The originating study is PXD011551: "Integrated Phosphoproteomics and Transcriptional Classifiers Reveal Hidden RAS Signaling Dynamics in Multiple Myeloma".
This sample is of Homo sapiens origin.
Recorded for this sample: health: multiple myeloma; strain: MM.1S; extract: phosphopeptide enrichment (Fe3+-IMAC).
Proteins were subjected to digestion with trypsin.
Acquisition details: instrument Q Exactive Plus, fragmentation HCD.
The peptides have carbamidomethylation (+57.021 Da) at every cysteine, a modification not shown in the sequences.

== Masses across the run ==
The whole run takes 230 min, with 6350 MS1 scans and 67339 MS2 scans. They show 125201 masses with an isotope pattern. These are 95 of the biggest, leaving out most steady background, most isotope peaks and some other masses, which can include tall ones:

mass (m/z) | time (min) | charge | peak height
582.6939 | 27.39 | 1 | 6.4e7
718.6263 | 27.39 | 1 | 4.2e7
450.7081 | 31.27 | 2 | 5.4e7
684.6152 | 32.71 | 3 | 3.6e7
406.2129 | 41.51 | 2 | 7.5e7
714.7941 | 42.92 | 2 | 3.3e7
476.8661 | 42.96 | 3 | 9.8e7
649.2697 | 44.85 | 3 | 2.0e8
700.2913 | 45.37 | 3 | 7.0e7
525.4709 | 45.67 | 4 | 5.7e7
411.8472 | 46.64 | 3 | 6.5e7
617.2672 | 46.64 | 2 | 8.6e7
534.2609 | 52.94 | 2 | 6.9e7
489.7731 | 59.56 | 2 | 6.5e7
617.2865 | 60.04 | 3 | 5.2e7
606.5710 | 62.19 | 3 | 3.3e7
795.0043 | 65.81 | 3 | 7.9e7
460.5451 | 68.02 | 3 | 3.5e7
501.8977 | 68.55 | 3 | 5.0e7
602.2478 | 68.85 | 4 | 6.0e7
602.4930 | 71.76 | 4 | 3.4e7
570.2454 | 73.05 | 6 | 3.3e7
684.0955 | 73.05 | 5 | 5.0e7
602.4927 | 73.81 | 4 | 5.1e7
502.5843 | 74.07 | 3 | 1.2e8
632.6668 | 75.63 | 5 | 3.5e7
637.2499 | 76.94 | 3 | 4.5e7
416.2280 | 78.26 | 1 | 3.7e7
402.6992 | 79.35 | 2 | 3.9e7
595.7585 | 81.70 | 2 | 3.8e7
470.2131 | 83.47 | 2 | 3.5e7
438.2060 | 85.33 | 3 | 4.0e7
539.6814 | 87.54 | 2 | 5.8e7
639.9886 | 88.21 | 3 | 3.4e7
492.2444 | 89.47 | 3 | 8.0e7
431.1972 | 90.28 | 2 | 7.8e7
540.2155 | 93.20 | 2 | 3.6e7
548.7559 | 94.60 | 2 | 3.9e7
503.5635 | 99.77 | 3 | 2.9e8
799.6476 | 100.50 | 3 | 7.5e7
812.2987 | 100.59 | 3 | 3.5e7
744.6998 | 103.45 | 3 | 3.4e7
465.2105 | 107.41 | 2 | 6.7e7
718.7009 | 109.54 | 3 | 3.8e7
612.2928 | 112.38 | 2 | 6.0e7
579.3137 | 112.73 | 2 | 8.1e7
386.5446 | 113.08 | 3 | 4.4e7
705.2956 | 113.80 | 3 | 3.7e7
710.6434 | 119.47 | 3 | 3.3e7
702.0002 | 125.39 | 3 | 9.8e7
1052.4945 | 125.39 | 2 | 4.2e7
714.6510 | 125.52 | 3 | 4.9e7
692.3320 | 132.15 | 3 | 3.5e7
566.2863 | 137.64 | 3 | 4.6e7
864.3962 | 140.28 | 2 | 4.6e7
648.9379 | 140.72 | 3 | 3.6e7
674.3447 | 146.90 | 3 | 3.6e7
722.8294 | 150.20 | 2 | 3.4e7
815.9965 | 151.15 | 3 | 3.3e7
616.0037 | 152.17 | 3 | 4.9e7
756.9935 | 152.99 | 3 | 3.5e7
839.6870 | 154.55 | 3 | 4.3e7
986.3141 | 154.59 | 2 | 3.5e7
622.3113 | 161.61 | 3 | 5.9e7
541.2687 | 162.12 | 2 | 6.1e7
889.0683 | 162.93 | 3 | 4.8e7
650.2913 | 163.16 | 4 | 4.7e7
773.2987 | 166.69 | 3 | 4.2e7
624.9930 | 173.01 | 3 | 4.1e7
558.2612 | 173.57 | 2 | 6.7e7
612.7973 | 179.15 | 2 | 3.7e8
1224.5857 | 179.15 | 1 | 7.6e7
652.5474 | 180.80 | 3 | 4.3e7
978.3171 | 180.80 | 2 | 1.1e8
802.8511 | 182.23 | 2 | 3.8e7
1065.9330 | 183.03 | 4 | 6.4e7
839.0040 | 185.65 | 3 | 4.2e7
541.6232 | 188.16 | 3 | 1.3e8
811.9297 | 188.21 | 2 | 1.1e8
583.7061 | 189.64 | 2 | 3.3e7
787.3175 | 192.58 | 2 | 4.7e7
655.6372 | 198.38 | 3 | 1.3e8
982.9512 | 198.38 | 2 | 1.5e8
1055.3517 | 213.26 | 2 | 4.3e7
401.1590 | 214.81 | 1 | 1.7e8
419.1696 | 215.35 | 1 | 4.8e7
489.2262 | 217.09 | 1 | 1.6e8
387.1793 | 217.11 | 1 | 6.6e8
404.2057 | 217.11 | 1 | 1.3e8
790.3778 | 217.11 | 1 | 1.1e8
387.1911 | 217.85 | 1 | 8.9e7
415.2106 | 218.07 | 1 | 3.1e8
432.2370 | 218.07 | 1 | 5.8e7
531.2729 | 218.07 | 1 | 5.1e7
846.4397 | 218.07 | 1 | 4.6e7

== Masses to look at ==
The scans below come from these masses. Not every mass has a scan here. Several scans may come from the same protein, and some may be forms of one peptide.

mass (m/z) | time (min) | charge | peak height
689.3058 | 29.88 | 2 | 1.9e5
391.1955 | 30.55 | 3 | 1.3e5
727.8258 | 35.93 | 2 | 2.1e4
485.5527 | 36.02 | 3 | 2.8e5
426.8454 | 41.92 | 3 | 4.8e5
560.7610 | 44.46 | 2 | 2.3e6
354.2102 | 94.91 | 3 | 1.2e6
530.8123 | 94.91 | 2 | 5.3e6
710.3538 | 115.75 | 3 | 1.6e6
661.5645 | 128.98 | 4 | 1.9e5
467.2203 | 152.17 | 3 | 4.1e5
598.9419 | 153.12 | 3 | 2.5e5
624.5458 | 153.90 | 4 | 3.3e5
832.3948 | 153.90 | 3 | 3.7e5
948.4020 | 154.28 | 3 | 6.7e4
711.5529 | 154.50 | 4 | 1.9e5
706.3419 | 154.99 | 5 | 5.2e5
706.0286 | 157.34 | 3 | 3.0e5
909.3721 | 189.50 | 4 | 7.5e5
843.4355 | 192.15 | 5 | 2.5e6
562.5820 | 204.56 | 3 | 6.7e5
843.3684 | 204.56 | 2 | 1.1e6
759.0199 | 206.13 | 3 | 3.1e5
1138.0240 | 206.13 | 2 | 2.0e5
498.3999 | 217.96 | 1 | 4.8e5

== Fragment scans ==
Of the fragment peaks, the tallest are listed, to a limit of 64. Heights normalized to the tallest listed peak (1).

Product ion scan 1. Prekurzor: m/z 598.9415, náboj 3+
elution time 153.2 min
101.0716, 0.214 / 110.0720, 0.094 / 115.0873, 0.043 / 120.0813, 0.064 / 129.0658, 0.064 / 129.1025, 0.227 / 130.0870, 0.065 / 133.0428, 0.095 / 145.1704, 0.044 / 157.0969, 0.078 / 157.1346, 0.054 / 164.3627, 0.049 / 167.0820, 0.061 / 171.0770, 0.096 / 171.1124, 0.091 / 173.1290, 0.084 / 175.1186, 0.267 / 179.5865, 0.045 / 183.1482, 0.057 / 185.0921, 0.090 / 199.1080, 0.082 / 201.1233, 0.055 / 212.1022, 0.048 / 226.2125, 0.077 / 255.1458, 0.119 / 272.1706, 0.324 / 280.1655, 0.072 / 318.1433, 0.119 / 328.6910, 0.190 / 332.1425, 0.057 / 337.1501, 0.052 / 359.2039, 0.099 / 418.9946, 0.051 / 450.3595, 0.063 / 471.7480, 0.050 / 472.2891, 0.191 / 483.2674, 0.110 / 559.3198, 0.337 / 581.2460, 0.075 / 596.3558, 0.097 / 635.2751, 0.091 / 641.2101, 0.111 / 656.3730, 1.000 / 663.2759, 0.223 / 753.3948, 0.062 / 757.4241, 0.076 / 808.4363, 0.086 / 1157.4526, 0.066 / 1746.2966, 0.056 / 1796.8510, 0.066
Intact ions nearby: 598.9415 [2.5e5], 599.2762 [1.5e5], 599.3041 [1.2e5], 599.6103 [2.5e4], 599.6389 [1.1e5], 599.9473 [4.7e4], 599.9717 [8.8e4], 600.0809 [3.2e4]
Peaks accounted for:
175.12 → y1 +R
272.17 → y2 +P
359.20 → y3 +S
472.29 → y4 +L
559.32 → y5 +S
280.17 → y5++
656.37 → y6 +P
328.69 → y6++
757.42 → y7 +T
199.11 → b2 +TP
663.28 → b6
255.15 → y2-NH3
171.11 → a2
157.10 → int PS-CO
167.08 → int PS-H2O
173.13 → int SL-CO
185.09 → int PS
201.12 → int SL
101.07 → Imm-Q
133.04 → Imm-C(cam)
Leading candidate: TPSS[+79.9663]PLQSCTPSLSPR
Reliability: leaning, 70%
Could also be: TPS[+79.9663]SPLQSCTPSLSPR (doubtful, 20%); TPSSPLQS[+79.9663]CTPSLSPR (doubtful, 5%)

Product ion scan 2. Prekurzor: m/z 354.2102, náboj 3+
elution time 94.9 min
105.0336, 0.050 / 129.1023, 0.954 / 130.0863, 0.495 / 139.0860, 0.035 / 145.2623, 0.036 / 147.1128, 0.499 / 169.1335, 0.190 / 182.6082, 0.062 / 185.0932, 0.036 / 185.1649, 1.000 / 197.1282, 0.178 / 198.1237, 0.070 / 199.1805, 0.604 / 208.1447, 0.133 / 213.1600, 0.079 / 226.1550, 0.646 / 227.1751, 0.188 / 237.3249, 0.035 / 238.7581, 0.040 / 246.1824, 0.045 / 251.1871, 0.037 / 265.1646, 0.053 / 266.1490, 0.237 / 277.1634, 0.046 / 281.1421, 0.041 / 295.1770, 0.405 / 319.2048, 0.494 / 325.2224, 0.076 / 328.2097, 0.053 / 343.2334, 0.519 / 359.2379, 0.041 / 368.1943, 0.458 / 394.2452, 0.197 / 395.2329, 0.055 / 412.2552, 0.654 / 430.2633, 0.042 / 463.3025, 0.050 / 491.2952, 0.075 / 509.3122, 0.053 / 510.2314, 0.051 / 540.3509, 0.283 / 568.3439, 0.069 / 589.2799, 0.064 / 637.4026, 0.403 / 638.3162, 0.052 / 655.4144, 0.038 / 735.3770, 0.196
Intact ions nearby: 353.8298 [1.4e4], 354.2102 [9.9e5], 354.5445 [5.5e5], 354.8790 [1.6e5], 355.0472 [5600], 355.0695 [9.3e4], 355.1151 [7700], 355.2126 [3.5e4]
Peaks accounted for:
147.11 → y1 +K
246.18 → y2 +V
343.23 → y3 +P
510.23 → y4 +S[+79.9663]
735.38 → y6 +PK
368.19 → y6++
227.18 → b2 +IL
129.10 → y1-H2O
130.09 → y1-NH3
325.22 → y3-H2O
412.26 → y4-H3PO4
540.35 → y5-H3PO4
637.40 → y6-H3PO4
319.20 → y6-H3PO4++
359.24 → b7-H3PO4++
199.18 → a2
169.13 → int VP-CO
185.16 → int LV-CO
197.13 → int VP
213.16 → int LV
226.16 → int PK
Leading candidate: ILVPKS[+79.9663]PVK
Reliability: confident, 99%

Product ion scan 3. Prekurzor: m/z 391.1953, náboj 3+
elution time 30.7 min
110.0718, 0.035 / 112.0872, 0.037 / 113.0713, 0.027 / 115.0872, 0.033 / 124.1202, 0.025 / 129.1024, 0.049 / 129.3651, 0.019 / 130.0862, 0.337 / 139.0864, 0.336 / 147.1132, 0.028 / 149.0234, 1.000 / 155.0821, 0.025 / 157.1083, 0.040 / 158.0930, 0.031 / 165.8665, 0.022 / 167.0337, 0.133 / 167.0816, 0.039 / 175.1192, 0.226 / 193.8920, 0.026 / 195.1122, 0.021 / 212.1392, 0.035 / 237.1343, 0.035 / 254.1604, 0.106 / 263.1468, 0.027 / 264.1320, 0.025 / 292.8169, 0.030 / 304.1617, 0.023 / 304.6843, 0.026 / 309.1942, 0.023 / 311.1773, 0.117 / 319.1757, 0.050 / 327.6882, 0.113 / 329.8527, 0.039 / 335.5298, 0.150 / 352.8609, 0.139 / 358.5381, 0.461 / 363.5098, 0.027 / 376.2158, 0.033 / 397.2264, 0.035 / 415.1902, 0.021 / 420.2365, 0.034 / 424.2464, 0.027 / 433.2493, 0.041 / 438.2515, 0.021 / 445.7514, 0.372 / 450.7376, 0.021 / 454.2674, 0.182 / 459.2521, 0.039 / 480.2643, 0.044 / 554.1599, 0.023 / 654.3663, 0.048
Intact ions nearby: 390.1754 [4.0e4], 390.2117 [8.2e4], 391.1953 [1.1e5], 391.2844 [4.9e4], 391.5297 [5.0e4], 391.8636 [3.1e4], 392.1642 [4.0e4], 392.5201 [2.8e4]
Peaks accounted for:
175.12 → y1 +R
304.16 → y2 +E
654.37 → y5 +PPR
327.69 → y5++
454.27 → y7++ +PR
335.53 → y8+++ +P
157.11 → y1-H2O
158.09 → y1-NH3
319.18 → y5-NH3++
397.23 → y6-NH3++
445.75 → y7-NH3++
167.08 → b2-H3PO4
264.13 → b3-H3PO4
420.24 → b4-H3PO4
358.54 → precursor-H3PO4+++
112.09 → Imm-R-NH3
Leading candidate: S[+79.9663]PPRPPRER
Reliability: confident, 98%

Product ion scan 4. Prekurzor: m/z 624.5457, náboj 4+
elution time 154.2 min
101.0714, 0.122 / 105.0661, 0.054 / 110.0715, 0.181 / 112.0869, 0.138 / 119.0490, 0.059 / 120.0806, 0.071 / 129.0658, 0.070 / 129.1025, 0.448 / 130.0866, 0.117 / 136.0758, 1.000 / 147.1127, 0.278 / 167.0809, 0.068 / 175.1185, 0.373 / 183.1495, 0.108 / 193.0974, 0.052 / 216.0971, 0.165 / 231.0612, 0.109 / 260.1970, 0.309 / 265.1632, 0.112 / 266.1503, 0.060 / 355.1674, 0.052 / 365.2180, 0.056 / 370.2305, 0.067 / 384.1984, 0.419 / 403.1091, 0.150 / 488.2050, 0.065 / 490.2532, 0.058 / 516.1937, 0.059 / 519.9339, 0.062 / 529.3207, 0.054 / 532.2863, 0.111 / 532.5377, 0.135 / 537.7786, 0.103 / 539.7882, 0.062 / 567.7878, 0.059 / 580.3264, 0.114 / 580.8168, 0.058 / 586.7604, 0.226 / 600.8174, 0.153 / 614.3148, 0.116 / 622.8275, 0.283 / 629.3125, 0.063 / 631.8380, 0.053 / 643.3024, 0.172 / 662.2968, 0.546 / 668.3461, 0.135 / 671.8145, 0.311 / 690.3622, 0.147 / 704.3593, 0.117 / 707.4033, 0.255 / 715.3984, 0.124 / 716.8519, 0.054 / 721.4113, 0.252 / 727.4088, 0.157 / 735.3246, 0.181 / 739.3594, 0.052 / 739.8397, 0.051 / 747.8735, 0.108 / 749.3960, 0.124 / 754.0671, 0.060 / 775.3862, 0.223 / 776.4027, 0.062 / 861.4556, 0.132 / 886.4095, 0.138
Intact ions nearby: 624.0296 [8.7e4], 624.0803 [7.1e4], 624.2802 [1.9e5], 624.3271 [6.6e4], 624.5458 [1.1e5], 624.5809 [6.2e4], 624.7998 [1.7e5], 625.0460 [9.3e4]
Peaks accounted for:
147.11 → y1 +K
260.20 → y2 +L
490.25 → y4 +DD
662.30 → y6 +GD
775.39 → y7 +L
735.32 → b6
586.76 → b11++
643.30 → b12++ +L
671.81 → b13++ +G
129.10 → y1-H2O
130.09 → y1-NH3
886.41 → y8-NH3
384.20 → b4-H3PO4
537.78 → b11-H3PO4++
622.83 → b13-H3PO4++
704.36 → b14-H3PO4++
747.87 → b15-H3PO4++
216.10 → int SQ
231.06 → int DD
403.11 → int GDDD
101.07 → Imm-Q
112.09 → Imm-R-NH3
136.08 → Imm-Y
Leading candidate: RGTS[+79.9663]PRPPEGGLGYSQLGDDDLK
Reliability: fairly confident, 85%
Could also be: RGT[+79.9663]SPRPPEGGLGYSQLGDDDLK (doubtful, 15%)

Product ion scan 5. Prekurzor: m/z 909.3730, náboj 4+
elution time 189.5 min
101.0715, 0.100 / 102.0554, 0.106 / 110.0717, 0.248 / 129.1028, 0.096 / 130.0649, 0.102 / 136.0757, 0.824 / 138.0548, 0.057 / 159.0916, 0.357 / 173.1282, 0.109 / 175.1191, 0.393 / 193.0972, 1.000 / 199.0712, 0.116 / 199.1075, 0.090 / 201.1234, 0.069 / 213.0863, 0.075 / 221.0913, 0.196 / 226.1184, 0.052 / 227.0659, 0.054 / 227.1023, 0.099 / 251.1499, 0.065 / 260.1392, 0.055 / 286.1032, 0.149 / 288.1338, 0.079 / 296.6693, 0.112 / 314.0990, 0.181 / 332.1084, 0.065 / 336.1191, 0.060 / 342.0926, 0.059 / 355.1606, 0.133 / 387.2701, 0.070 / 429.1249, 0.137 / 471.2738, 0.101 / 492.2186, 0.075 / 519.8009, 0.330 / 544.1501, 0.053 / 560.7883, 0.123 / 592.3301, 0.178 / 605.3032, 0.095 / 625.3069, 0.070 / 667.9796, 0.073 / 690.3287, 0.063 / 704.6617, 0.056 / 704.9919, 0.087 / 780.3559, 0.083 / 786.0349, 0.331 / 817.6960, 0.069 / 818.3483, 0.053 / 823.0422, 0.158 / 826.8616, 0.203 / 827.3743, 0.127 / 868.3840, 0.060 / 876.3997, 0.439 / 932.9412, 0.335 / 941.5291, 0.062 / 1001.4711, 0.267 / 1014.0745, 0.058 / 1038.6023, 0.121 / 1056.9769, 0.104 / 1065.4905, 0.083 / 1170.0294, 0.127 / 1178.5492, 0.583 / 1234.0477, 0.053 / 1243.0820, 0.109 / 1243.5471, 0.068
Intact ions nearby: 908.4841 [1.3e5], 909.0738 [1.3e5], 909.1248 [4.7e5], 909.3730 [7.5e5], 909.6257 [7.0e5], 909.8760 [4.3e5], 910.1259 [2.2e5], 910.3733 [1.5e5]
Peaks accounted for:
175.12 → y1 +R
592.33 → y4 +FNR
296.67 → y4++
560.79 → y8++
625.31 → y9++ +E
826.86 → y12++ +NCE
876.40 → y13++ +V
932.94 → y14++ +L
1001.47 → y15++ +H
667.98 → y15+++
1065.49 → y16++ +Q
1178.55 → y18++ +PE
786.03 → y18+++
221.09 → b2 +GY
336.12 → b3 +D
690.33 → y5-NH3
818.35 → y12-NH3++
1170.03 → y18-NH3++
193.10 → a2
199.11 → int EP-CO
227.10 → int EP
251.15 → int HL
260.14 → int TW-CO
288.13 → int TW
314.10 → int DDT-H2O
332.11 → int DDT
355.16 → int PEQ
492.22 → int PEQH
605.30 → int PEQHL
101.07 → Imm-Q
102.06 → Imm-E
110.07 → Imm-H
136.08 → Imm-Y
159.09 → Imm-W
Leading candidate: GYDS[+79.9663]EDDTWEPEQHLVNCEEYIHDFNRR picked at isotope +1
Reliability: leaning, 65%
Could also be: GYDSEDDT[+79.9663]WEPEQHLVNCEEYIHDFNRR picked at isotope +1 (doubtful, 25%)

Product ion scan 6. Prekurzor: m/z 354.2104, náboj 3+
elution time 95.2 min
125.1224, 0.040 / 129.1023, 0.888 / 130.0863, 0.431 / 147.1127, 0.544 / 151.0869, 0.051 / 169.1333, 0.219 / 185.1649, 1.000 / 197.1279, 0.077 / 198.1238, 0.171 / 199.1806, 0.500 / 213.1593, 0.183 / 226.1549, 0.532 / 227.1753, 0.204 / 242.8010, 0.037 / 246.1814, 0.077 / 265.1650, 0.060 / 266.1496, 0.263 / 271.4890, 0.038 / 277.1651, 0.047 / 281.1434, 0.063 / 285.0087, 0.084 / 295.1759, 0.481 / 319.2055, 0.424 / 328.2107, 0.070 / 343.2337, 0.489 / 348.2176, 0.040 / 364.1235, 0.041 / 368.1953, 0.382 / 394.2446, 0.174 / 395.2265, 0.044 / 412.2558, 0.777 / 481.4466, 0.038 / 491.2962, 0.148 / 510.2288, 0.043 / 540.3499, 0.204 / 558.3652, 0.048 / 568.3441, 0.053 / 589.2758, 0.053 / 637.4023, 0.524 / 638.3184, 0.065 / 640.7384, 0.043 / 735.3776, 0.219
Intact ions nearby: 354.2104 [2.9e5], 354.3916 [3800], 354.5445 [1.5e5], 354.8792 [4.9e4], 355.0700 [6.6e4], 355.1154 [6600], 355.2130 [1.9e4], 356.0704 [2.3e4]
The same precursor as scan 2 and at about the same time. The peaks in common include scan 2's b2, y1, y2, y3, y4, y6 and y6++.
Peaks accounted for:
147.11 → y1 +K
246.18 → y2 +V
343.23 → y3 +P
510.23 → y4 +S[+79.9663]
638.32 → y5 +K
735.38 → y6 +P
368.20 → y6++
227.18 → b2 +IL
129.10 → y1-H2O
130.09 → y1-NH3
412.26 → y4-H3PO4
540.35 → y5-H3PO4
637.40 → y6-H3PO4
319.21 → y6-H3PO4++
199.18 → a2
169.13 → int VP-CO
185.16 → int LV-CO
197.13 → int VP
213.16 → int LV
226.15 → int PK
364.12 → int S[+79.9663]PV
589.28 → int PKS[+79.9663]PV
Leading candidate: ILVPKS[+79.9663]PVK
Reliability: confident, 99%

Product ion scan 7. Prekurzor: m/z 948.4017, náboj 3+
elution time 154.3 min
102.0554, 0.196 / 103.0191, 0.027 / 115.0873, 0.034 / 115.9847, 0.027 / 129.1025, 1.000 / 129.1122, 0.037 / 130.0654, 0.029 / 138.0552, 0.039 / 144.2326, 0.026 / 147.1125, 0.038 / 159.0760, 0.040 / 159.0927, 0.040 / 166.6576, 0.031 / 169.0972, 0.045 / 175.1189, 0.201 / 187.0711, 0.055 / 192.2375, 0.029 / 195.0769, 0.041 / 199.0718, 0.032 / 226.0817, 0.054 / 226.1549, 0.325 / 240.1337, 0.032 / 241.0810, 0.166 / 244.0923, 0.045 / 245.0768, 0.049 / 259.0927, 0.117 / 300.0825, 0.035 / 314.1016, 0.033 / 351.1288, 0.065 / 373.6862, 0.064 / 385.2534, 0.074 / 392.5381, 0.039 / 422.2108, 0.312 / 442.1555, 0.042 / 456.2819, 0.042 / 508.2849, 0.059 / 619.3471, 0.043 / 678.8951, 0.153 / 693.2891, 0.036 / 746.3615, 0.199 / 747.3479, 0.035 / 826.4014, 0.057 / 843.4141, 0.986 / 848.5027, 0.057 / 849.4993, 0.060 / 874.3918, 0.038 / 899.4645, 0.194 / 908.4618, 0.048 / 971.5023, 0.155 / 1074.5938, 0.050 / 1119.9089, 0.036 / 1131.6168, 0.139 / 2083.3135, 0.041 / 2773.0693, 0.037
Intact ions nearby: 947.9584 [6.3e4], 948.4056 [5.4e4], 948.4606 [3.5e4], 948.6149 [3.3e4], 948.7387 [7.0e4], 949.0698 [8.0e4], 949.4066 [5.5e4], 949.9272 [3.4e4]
Peaks accounted for:
175.12 → y1 +R
746.36 → y6
373.69 → y6++
843.41 → y7 +P
422.21 → y7++
971.50 → y8 +K
245.08 → b2 +ED
314.10 → b3-H3PO4
102.06 → a1
129.11 → Imm-R
Leading candidate: EDS[+79.9663]MEDRGEEDDSLAIKPPQQMSR
Reliability: tentative, 60%
Could also be: EDSMEDRGEEDDS[+79.9663]LAIKPPQQMSR (doubtful, 30%)

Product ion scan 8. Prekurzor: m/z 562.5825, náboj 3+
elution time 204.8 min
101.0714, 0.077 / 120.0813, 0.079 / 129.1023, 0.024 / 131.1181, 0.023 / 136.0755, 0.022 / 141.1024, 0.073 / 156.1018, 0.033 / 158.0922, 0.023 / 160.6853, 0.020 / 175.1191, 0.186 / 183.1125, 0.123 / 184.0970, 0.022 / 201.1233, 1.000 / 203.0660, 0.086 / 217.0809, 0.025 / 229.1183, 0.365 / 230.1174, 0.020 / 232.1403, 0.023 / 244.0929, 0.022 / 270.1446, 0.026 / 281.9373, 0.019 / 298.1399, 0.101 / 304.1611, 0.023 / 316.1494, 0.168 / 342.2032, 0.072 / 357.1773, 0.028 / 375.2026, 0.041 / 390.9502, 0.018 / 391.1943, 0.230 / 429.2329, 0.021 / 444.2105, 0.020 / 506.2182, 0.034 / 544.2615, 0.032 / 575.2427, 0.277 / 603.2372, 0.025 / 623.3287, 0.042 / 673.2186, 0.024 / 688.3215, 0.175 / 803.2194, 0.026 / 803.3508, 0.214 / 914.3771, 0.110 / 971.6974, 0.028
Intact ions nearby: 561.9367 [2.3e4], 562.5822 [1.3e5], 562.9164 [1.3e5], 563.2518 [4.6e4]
Peaks accounted for:
175.12 → y1 +R
304.16 → y2 +E
391.19 → y3 +S
506.22 → y4 +D
673.22 → y5 +S[+79.9663]
229.12 → b2 +DL
342.20 → b3 +L
429.23 → b4 +S
544.26 → b5 +D
158.09 → y1-NH3
575.24 → y5-H3PO4
688.32 → y6-H3PO4
803.35 → y7-H3PO4
201.12 → a2
203.07 → int SD
217.08 → int SE
244.09 → int QD
298.14 → int LSD-H2O
316.15 → int LSD
357.18 → int DLQ
444.21 → int SDLQ
101.07 → Imm-Q
Leading candidate: DLLSDLQDIS[+79.9663]DSER
Reliability: confident, 99%

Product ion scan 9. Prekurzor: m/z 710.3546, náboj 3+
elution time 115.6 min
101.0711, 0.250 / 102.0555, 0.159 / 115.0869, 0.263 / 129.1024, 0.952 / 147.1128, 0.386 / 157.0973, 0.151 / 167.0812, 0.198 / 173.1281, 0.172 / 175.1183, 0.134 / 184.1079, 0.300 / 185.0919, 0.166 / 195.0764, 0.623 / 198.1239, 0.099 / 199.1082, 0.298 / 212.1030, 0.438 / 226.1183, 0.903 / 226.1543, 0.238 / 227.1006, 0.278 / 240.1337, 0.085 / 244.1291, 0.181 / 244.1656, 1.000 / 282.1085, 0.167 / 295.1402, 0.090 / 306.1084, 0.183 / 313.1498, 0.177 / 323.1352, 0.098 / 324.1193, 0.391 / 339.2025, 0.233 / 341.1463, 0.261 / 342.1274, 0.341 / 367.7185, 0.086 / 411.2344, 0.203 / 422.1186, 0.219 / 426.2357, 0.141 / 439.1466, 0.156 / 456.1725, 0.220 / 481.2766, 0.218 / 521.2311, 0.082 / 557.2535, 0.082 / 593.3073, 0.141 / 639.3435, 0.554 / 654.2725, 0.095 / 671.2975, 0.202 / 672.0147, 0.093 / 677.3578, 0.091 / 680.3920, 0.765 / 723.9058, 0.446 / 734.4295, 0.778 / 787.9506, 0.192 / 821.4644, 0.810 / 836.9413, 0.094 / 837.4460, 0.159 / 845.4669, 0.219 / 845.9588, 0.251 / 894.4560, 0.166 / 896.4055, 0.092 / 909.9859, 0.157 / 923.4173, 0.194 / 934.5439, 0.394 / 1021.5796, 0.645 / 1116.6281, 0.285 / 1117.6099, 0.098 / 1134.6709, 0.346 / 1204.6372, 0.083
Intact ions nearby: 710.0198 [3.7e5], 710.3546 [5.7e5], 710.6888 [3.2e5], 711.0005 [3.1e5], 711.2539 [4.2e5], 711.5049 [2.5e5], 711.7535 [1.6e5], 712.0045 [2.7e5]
Peaks accounted for:
147.11 → y1 +K
244.17 → y2 +P
836.94 → y15++
894.46 → y16++ +D
212.10 → b2 +NP
341.15 → b3 +E
456.17 → b4 +D
671.30 → b6 +KS
896.41 → b8 +PQ
129.10 → y1-H2O
226.15 → y2-H2O
157.10 → y3-H3PO4++
481.28 → y5-H3PO4
734.43 → y7-H3PO4
367.72 → y7-H3PO4++
821.46 → y8-H3PO4
411.23 → y8-H3PO4++
934.54 → y9-H3PO4
1021.58 → y10-H3PO4
1134.67 → y11-H3PO4
680.39 → y13-H3PO4++
723.91 → y14-H3PO4++
787.95 → y15-H3PO4++
845.47 → y16-H3PO4++
909.99 → y17-H3PO4++
195.08 → b2-NH3
323.14 → b3-H2O
324.12 → b3-NH3
439.15 → b4-NH3
654.27 → b6-NH3
184.11 → a2
313.15 → a3
677.36 → precursor-H3PO4+++
167.08 → int SP-H2O
185.09 → int SP
198.12 → int PQ-CO
199.11 → int PE-CO
226.12 → int PQ
227.10 → int PE
244.13 → int DK
339.20 → int PQL
342.13 → int PED
426.24 → int SPQL
557.25 → int PEDKS
101.07 → Imm-Q
102.06 → Imm-E
837.45 → y15++ 13C
Leading candidate: NPEDKSPQLSLSPRPAS[+79.9663]PK picked at isotope +1
Reliability: confident, 99%

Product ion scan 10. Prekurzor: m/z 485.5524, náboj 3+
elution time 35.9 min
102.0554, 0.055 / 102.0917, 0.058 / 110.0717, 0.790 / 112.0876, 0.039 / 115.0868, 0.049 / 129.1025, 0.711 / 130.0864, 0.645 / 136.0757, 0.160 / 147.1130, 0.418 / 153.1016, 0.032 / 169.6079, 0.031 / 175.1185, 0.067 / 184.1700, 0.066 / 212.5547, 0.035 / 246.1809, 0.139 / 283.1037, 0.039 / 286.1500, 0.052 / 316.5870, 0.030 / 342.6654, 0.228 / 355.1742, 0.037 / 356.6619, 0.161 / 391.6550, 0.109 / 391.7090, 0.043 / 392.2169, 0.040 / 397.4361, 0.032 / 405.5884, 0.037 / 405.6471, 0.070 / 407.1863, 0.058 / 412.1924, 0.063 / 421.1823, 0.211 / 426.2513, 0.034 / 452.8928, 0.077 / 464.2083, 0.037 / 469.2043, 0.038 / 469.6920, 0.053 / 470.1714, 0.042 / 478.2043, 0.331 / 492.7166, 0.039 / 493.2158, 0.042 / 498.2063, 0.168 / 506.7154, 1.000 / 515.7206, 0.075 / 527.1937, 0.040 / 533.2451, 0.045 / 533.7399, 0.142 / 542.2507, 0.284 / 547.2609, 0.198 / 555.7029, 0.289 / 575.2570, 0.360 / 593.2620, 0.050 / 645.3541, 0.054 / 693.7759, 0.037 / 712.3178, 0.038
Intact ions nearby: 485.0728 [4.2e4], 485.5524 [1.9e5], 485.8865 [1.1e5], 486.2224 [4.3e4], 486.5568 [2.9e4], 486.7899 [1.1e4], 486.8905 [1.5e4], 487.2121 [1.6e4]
Peaks accounted for:
147.11 → y1 +K
246.18 → y2 +V
645.35 → y6
391.71 → y7++ +H
286.15 → b2 +RE
405.65 → b6++
470.17 → b7++ +E
527.19 → b8++ +N
555.70 → b9++ +G
129.10 → y1-H2O
130.09 → y1-NH3
355.17 → b3-H3PO4
412.19 → b4-H3PO4
575.26 → b5-H3PO4
712.32 → b6-H3PO4
356.66 → b6-H3PO4++
421.18 → b7-H3PO4++
478.20 → b8-H3PO4++
506.72 → b9-H3PO4++
452.89 → precursor-H3PO4+++
102.06 → Imm-E
110.07 → Imm-H
112.09 → Imm-R-NH3
136.08 → Imm-Y
Leading candidate: RES[+79.9663]GYHENGVVK
Reliability: confident, 99%

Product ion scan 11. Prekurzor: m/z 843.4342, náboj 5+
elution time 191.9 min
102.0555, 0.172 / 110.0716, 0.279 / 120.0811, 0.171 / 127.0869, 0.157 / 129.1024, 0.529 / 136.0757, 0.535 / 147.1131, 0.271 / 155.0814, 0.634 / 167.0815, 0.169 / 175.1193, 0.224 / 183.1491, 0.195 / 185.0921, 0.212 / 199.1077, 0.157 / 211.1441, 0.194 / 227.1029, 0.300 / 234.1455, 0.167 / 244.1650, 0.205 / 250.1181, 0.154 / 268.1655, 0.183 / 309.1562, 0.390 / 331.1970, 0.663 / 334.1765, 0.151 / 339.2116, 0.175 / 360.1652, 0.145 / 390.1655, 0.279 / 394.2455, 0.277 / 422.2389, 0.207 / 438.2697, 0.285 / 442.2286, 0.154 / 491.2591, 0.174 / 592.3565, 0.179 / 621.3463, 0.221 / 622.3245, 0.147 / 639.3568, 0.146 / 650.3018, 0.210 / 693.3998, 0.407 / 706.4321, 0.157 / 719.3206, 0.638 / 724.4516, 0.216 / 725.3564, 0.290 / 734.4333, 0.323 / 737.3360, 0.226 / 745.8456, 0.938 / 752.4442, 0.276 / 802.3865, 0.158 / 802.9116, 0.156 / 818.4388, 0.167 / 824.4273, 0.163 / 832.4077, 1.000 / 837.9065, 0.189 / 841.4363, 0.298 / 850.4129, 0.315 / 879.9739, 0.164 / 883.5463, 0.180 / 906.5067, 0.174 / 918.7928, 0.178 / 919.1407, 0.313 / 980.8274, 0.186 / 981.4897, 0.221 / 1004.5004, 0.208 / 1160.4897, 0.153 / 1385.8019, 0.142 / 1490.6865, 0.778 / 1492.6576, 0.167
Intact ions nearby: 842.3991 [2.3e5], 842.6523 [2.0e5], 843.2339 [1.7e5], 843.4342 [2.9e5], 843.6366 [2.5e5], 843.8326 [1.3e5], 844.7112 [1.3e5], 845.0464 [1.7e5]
Peaks accounted for: no assignments
Leading candidate: no reliable match

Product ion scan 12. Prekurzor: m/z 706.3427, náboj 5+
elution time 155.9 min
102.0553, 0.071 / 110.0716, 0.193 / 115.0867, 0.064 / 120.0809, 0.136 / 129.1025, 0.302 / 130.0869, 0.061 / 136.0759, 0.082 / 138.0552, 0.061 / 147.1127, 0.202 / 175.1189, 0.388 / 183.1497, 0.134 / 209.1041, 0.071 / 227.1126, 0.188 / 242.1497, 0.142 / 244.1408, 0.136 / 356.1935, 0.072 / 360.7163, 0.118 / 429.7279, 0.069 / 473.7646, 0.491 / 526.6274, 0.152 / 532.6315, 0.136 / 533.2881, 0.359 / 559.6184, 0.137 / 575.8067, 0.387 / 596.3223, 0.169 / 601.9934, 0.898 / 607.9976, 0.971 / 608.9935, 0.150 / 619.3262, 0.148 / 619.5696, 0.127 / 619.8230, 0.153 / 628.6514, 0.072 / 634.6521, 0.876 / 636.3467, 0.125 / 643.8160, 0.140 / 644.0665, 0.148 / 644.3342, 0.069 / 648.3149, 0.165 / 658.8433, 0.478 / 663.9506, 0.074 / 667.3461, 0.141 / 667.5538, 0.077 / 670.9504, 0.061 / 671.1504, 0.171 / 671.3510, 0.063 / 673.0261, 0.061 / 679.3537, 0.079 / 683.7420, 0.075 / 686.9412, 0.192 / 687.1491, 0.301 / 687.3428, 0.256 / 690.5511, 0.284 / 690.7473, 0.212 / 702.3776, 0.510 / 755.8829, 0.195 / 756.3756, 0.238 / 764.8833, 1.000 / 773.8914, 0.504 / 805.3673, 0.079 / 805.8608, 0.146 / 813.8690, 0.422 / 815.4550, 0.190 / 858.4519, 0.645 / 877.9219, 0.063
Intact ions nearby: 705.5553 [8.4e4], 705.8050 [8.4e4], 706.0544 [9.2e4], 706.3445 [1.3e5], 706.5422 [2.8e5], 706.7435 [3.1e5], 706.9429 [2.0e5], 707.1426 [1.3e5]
Peaks accounted for:
175.12 → y1 +R
533.29 → y4 +NMI
648.31 → y5 +D
858.45 → y7 +PL
429.73 → y7++
634.65 → y15+++
244.14 → b2 +SR
575.81 → b10++
813.87 → b14++
687.34 → y11-H2O++
227.11 → b2-NH3
658.84 → b12-H3PO4++
764.88 → b14-H3PO4++
805.37 → b14-NH3++
877.92 → b16-H3PO4++
102.06 → Imm-E
110.07 → Imm-H
Leading candidate: SRSPITTNHRPS[+79.9663]PDPEQRPLRS[+79.9663]PLDNMIR
Reliability: tentative, 50%
Could also be: SRS[+79.9663]PITTNHRPSPDPEQRPLRS[+79.9663]PLDNMIR (doubtful, 30%)

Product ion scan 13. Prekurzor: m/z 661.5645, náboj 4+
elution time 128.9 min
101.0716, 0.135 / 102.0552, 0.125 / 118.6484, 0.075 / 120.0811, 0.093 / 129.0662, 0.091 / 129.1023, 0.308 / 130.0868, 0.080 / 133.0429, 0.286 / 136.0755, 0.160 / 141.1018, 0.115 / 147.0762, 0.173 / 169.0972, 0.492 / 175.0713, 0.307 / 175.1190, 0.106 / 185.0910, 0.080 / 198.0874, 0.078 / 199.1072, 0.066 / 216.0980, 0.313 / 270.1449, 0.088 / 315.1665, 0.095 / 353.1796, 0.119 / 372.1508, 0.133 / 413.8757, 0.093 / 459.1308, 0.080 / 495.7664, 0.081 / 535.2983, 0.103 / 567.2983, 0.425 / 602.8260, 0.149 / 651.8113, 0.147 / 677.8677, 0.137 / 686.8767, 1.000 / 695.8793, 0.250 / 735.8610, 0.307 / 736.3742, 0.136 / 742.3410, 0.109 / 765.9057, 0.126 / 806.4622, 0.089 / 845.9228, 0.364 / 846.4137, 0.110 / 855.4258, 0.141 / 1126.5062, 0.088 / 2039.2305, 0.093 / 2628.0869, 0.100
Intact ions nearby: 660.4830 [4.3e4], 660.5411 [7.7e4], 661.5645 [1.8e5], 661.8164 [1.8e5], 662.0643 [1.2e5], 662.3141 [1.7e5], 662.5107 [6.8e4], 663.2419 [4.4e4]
Peaks accounted for:
175.12 → y1 +R
567.30 → y5
651.81 → y11++
735.86 → y13++ +PA
175.07 → b2 +SS
742.34 → b8
855.43 → b9 +I
495.77 → y9-H3PO4++
602.83 → y11-H3PO4++
686.88 → y13-H3PO4++
765.91 → y15-H3PO4++
845.92 → y16-H3PO4++
372.15 → b4-H2O
147.08 → a2
141.10 → int PA-CO
169.10 → int PA
185.09 → int PS
198.09 → int SQ-H2O
216.10 → int SQ
270.14 → int PAT
353.18 → int PSPA
101.07 → Imm-Q
133.04 → Imm-C(cam)
Leading candidate: SSSQPSPAICSAPATLT[+79.9663]PRSPHASR
Reliability: tentative, 45%
Could also be: SSSQPSPAICSAPATLTPRS[+79.9663]PHASR (tentative, 45%)

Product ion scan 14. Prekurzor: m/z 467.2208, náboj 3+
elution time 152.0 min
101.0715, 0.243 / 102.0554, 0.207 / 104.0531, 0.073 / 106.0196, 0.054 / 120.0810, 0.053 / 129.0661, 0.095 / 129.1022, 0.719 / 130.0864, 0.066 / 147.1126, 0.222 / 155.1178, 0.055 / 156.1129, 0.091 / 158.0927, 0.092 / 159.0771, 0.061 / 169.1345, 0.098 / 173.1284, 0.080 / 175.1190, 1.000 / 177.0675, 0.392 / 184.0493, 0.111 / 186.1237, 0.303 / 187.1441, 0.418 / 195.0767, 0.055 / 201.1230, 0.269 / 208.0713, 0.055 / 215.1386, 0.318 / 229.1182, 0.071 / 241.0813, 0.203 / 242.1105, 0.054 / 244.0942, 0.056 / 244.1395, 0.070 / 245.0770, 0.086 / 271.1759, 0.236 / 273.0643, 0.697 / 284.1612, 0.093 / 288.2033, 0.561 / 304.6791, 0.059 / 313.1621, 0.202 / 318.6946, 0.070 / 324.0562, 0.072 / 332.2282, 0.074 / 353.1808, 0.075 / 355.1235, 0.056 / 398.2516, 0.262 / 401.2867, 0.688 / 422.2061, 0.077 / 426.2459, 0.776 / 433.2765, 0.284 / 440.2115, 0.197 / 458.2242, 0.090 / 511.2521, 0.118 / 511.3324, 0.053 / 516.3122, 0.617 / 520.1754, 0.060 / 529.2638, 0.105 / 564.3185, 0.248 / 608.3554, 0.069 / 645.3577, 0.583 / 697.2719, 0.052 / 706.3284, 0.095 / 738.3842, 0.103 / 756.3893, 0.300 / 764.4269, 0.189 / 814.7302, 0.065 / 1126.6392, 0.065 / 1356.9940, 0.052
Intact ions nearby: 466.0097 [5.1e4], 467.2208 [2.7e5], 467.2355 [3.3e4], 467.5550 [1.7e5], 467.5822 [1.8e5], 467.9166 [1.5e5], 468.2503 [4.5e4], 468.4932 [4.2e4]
Peaks accounted for:
175.12 → y1 +R
288.20 → y2 +I
401.29 → y3 +I
516.31 → y4 +D
645.36 → y5 +E
215.14 → b2 +TL
158.09 → y1-NH3
271.18 → y2-NH3
756.39 → y6-NH3
284.16 → b3-H3PO4
458.22 → b5-H3PO4
529.26 → b6-H3PO4
187.14 → a2
101.07 → Imm-Q
102.06 → Imm-E
Leading candidate: TLS[+79.9663]SSAQEDIIR
Reliability: tentative, 50%
Could also be: TLSSS[+79.9663]AQEDIIR (doubtful, 25%); TLSS[+79.9663]SAQEDIIR (doubtful, 20%)

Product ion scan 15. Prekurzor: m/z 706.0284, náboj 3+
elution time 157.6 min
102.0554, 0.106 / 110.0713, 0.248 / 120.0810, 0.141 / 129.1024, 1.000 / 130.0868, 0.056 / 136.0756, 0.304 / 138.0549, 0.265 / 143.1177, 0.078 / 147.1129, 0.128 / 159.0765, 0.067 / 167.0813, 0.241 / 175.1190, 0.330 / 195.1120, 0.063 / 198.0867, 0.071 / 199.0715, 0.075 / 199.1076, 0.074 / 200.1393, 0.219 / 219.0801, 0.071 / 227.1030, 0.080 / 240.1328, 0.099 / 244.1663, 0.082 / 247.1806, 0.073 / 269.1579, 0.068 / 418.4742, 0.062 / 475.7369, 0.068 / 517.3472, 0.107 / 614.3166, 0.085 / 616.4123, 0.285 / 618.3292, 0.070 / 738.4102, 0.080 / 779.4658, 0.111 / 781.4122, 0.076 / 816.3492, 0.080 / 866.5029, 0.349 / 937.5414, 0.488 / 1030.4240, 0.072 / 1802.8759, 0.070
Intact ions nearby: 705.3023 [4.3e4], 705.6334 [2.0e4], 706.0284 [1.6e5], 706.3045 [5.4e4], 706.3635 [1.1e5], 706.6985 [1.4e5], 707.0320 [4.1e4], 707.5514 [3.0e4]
Peaks accounted for:
147.11 → y1 +K
517.35 → y4 +TLR
616.41 → y5 +V
779.47 → y6 +Y
866.50 → y7 +S
937.54 → y8 +A
200.14 → b2 +AK
129.10 → y1-H2O
130.09 → y1-NH3
269.16 → b3-H3PO4
102.06 → Imm-E
136.08 → Imm-Y
Leading candidate: AKS[+79.9663]PTPESSTIASYVTLRK
Reliability: leaning, 65%
Could also be: AKSPT[+79.9663]PESSTIASYVTLRK (doubtful, 10%); AKSPTPESS[+79.9663]TIASYVTLRK (doubtful, 5%); AKSPTPES[+79.9663]STIASYVTLRK (doubtful, 5%)

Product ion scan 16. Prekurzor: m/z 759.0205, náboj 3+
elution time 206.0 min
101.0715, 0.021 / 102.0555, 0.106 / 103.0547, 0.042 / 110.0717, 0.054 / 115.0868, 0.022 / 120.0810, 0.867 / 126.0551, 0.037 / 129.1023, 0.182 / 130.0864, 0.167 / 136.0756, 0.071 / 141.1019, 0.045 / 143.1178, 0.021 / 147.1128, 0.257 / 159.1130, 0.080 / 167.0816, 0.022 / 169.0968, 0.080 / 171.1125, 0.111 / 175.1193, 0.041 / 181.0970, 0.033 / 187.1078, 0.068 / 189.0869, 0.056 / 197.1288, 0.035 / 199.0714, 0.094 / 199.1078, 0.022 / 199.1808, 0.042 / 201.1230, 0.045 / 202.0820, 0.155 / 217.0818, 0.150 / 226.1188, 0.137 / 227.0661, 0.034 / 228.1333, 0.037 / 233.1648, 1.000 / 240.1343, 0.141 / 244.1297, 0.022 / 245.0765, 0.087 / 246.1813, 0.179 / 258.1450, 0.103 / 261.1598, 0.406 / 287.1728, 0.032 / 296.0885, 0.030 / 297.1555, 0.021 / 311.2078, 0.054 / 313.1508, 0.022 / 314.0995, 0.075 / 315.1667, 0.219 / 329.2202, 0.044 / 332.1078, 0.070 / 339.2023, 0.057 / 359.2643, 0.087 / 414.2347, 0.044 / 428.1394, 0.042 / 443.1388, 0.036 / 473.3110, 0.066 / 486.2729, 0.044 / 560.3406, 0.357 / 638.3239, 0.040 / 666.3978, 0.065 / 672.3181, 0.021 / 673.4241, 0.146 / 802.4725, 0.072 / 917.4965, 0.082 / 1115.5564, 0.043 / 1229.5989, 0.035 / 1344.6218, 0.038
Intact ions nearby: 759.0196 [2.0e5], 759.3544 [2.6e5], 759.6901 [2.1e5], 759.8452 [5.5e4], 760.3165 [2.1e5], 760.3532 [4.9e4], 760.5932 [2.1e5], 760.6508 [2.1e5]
Peaks accounted for:
147.11 → y1 +K
246.18 → y2 +V
359.26 → y3 +L
473.31 → y4 +N
560.34 → y5 +S
673.42 → y6 +I
802.47 → y7 +E
917.50 → y8 +D
261.16 → b2 +FI
129.10 → y1-H2O
130.09 → y1-NH3
1115.56 → y10-H3PO4
1229.60 → y11-H3PO4
1344.62 → y12-H3PO4
233.16 → a2
143.12 → int IG-CO
159.11 → int SV-CO
169.10 → int SV-H2O
171.11 → int IG
187.11 → int SV
189.09 → int SE-CO
199.07 → int SE-H2O
201.12 → int IS
202.08 → int SN
217.08 → int SE
226.12 → int GSV-H2O
227.07 → int ED-H2O
228.13 → int NL
240.13 → int IGS-H2O
244.13 → int GSV
245.08 → int ED
258.15 → int IGS
297.16 → int ISN-H2O
314.10 → int SED-H2O
315.17 → int ISN
332.11 → int SED
414.23 → int SNLV
102.06 → Imm-E
120.08 → Imm-F
Leading candidate: FIIGSVSEDNS[+79.9663]EDEISNLVK
Reliability: fairly confident, 90%
Could also be: FIIGS[+79.9663]VSEDNSEDEISNLVK (doubtful, 5%)

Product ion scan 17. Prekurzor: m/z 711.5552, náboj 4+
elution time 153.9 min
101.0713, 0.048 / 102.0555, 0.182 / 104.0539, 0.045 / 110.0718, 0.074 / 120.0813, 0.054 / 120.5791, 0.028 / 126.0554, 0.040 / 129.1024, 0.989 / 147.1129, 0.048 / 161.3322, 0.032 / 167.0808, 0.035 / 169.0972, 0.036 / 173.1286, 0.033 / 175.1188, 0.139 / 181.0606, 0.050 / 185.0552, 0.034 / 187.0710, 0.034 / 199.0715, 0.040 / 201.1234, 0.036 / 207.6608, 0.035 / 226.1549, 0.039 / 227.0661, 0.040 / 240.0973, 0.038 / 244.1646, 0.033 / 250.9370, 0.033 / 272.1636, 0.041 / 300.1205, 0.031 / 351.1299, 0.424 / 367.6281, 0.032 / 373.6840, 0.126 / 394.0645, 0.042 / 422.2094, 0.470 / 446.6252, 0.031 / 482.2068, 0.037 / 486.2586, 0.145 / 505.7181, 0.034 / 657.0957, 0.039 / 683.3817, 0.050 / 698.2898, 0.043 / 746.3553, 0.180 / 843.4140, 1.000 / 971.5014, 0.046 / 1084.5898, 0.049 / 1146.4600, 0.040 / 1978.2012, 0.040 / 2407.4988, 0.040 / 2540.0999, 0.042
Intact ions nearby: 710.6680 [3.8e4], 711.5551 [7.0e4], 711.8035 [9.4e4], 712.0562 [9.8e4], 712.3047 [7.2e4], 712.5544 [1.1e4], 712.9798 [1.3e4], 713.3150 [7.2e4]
Peaks accounted for:
175.12 → y1 +R
746.36 → y6
373.68 → y6++
843.41 → y7 +P
422.21 → y7++
971.50 → y8 +K
486.26 → y8++
1084.59 → y9 +I
227.07 → b2-H2O
394.06 → b3-H2O
102.06 → a1
173.13 → int SL-CO
187.07 → int GE
201.12 → int SL
226.15 → int KP
101.07 → Imm-Q
104.05 → Imm-M
Leading candidate: EDS[+79.9663]MEDRGEEDDSLAIKPPQQMSR
Reliability: tentative, 50%
Could also be: EDSMEDRGEEDDS[+79.9663]LAIKPPQQMSR (doubtful, 10%)

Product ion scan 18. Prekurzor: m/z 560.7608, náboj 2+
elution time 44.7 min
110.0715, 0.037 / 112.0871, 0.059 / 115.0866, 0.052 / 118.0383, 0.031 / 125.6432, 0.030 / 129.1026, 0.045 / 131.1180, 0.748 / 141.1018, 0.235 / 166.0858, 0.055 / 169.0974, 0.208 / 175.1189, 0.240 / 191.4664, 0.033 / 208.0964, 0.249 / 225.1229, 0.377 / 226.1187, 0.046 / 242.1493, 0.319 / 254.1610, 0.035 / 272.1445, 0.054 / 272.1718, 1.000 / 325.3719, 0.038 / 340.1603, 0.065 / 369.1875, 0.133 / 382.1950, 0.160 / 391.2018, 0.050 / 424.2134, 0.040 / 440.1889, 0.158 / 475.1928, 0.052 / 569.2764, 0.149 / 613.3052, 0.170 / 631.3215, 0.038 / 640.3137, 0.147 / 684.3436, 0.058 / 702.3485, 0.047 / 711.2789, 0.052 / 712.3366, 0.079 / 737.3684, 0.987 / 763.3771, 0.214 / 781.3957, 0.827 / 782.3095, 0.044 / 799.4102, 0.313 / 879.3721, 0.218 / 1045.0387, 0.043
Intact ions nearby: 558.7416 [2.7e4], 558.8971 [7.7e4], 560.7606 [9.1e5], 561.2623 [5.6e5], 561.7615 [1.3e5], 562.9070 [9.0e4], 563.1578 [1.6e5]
Peaks accounted for:
175.12 → y1 +R
272.17 → y2 +P
711.28 → y6
782.31 → y7 +A
879.37 → y8 +P
440.19 → y8++
242.15 → b2 +IQ
254.16 → y2-H2O
613.31 → y6-H3PO4
684.34 → y7-H3PO4
781.40 → y8-H3PO4
391.20 → y8-H3PO4++
225.12 → b2-NH3
141.10 → int PA-CO
169.10 → int PA
226.12 → int QP
340.16 → int PAGN
112.09 → Imm-R-NH3
Leading candidate: IQPAGNTS[+79.9663]PR
Reliability: fairly confident, 95%

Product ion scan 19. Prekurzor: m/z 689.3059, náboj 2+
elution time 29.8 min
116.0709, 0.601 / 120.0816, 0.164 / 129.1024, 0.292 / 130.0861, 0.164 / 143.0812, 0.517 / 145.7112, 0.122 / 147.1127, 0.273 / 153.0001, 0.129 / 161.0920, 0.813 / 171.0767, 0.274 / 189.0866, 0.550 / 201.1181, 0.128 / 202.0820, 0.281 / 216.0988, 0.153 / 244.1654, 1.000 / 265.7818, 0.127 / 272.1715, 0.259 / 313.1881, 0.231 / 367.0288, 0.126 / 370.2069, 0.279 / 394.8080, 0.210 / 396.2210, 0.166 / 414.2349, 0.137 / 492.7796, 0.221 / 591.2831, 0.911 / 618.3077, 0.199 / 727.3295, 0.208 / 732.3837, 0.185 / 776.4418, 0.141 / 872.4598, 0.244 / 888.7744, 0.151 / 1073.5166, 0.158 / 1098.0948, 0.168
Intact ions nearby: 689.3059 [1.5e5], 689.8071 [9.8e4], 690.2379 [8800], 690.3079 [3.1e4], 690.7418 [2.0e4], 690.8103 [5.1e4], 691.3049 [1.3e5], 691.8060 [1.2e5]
Peaks accounted for:
147.11 → y1 +K
244.17 → y2 +P
727.33 → y6
189.09 → b2 +ST
129.10 → y1-H2O
130.09 → y1-NH3
313.19 → y3-H3PO4
414.23 → y4-H3PO4
776.44 → y7-H3PO4
171.08 → b2-H2O
161.09 → a2
202.08 → int NS
216.10 → int TN
120.08 → Imm-F
Leading candidate: STNSNFSKTS[+79.9663]PK
Reliability: fairly confident, 85%
Could also be: STNSNFSKT[+79.9663]SPK (doubtful, 10%)

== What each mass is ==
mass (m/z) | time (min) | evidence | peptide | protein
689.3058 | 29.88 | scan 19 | STNSNFSKTS[+79.9663]PK (site uncertain) | CDYL
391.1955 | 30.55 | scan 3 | S[+79.9663]PPRPPRER | CDK11B (or a close relative)
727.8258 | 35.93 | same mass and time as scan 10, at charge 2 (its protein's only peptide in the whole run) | RES[+79.9663]GYHENGVVK | TRAM2 (rests on one peptide)
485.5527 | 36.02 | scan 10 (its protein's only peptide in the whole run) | RES[+79.9663]GYHENGVVK | TRAM2 (rests on one peptide)
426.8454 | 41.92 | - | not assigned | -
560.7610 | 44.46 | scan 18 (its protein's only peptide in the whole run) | IQPAGNTS[+79.9663]PR | CSNK1E (rests on one peptide)
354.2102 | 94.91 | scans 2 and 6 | ILVPKS[+79.9663]PVK | CDYL
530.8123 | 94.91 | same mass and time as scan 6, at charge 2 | ILVPKS[+79.9663]PVK | CDYL
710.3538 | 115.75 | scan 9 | NPEDKSPQLSLSPRPAS[+79.9663]PK picked at isotope +1 | WIZ
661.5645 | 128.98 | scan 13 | SSSQPSPAICSAPATLT[+79.9663]PRSPHASR (site uncertain) | ACD
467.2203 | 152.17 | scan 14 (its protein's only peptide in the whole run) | TLS[+79.9663]SSAQEDIIR (site uncertain) | SH2D4A (rests on one peptide)
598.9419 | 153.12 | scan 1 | TPSS[+79.9663]PLQSCTPSLSPR (site uncertain) | ACD
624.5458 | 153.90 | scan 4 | RGTS[+79.9663]PRPPEGGLGYSQLGDDDLK (site uncertain) | CDK11B (or a close relative)
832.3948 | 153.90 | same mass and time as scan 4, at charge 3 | RGTS[+79.9663]PRPPEGGLGYSQLGDDDLK (site uncertain) | CDK11B (or a close relative)
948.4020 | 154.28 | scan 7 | EDS[+79.9663]MEDRGEEDDSLAIKPPQQMSR (site uncertain) | CDK11B (or a close relative)
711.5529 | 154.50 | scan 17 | EDS[+79.9663]MEDRGEEDDSLAIKPPQQMSR (uncertain) | CDK11B (or a close relative), if the peptide is right
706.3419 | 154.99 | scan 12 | SRSPITTNHRPS[+79.9663]PDPEQRPLRS[+79.9663]PLDNMIR (only a guess) | ETV6, if the peptide is right
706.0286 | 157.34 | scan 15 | AKS[+79.9663]PTPESSTIASYVTLRK (site uncertain) | PLEKHA5
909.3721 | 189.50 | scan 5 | GYDS[+79.9663]EDDTWEPEQHLVNCEEYIHDFNRR picked at isotope +1 (site uncertain) | CDYL
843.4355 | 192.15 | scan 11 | not assigned | -
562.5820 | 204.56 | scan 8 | DLLSDLQDIS[+79.9663]DSER | CDK11B (or a close relative)
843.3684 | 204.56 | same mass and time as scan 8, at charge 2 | DLLSDLQDIS[+79.9663]DSER | CDK11B (or a close relative)
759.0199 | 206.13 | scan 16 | FIIGSVSEDNS[+79.9663]EDEISNLVK (site uncertain) | ACACA
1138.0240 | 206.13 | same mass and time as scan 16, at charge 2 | FIIGSVSEDNS[+79.9663]EDEISNLVK (site uncertain) | ACACA
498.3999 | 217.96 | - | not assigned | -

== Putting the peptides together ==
- Scans 1 and 13: 2 peptides of Adrenocortical dysplasia protein homolog (ACD, Q96AP0). These scans cover residues 311-351 of its 458 residues.
- Scans 2, 5, 6 and 19: 3 peptides of Chromodomain Y-like protein (CDYL, Q9Y232). These scans cover residues 85-112, 140-151 and 196-204 of its 598 residues.
- Scans 3, 4, 7 and 8: 4 peptides of Cyclin-dependent kinase 11B (CDK11B, P21127). These scans cover residues 70-93, 234-242, 274-287 and 749-771 of its 795 residues. Each could also come from a close relative. Scan 17 may belong here too.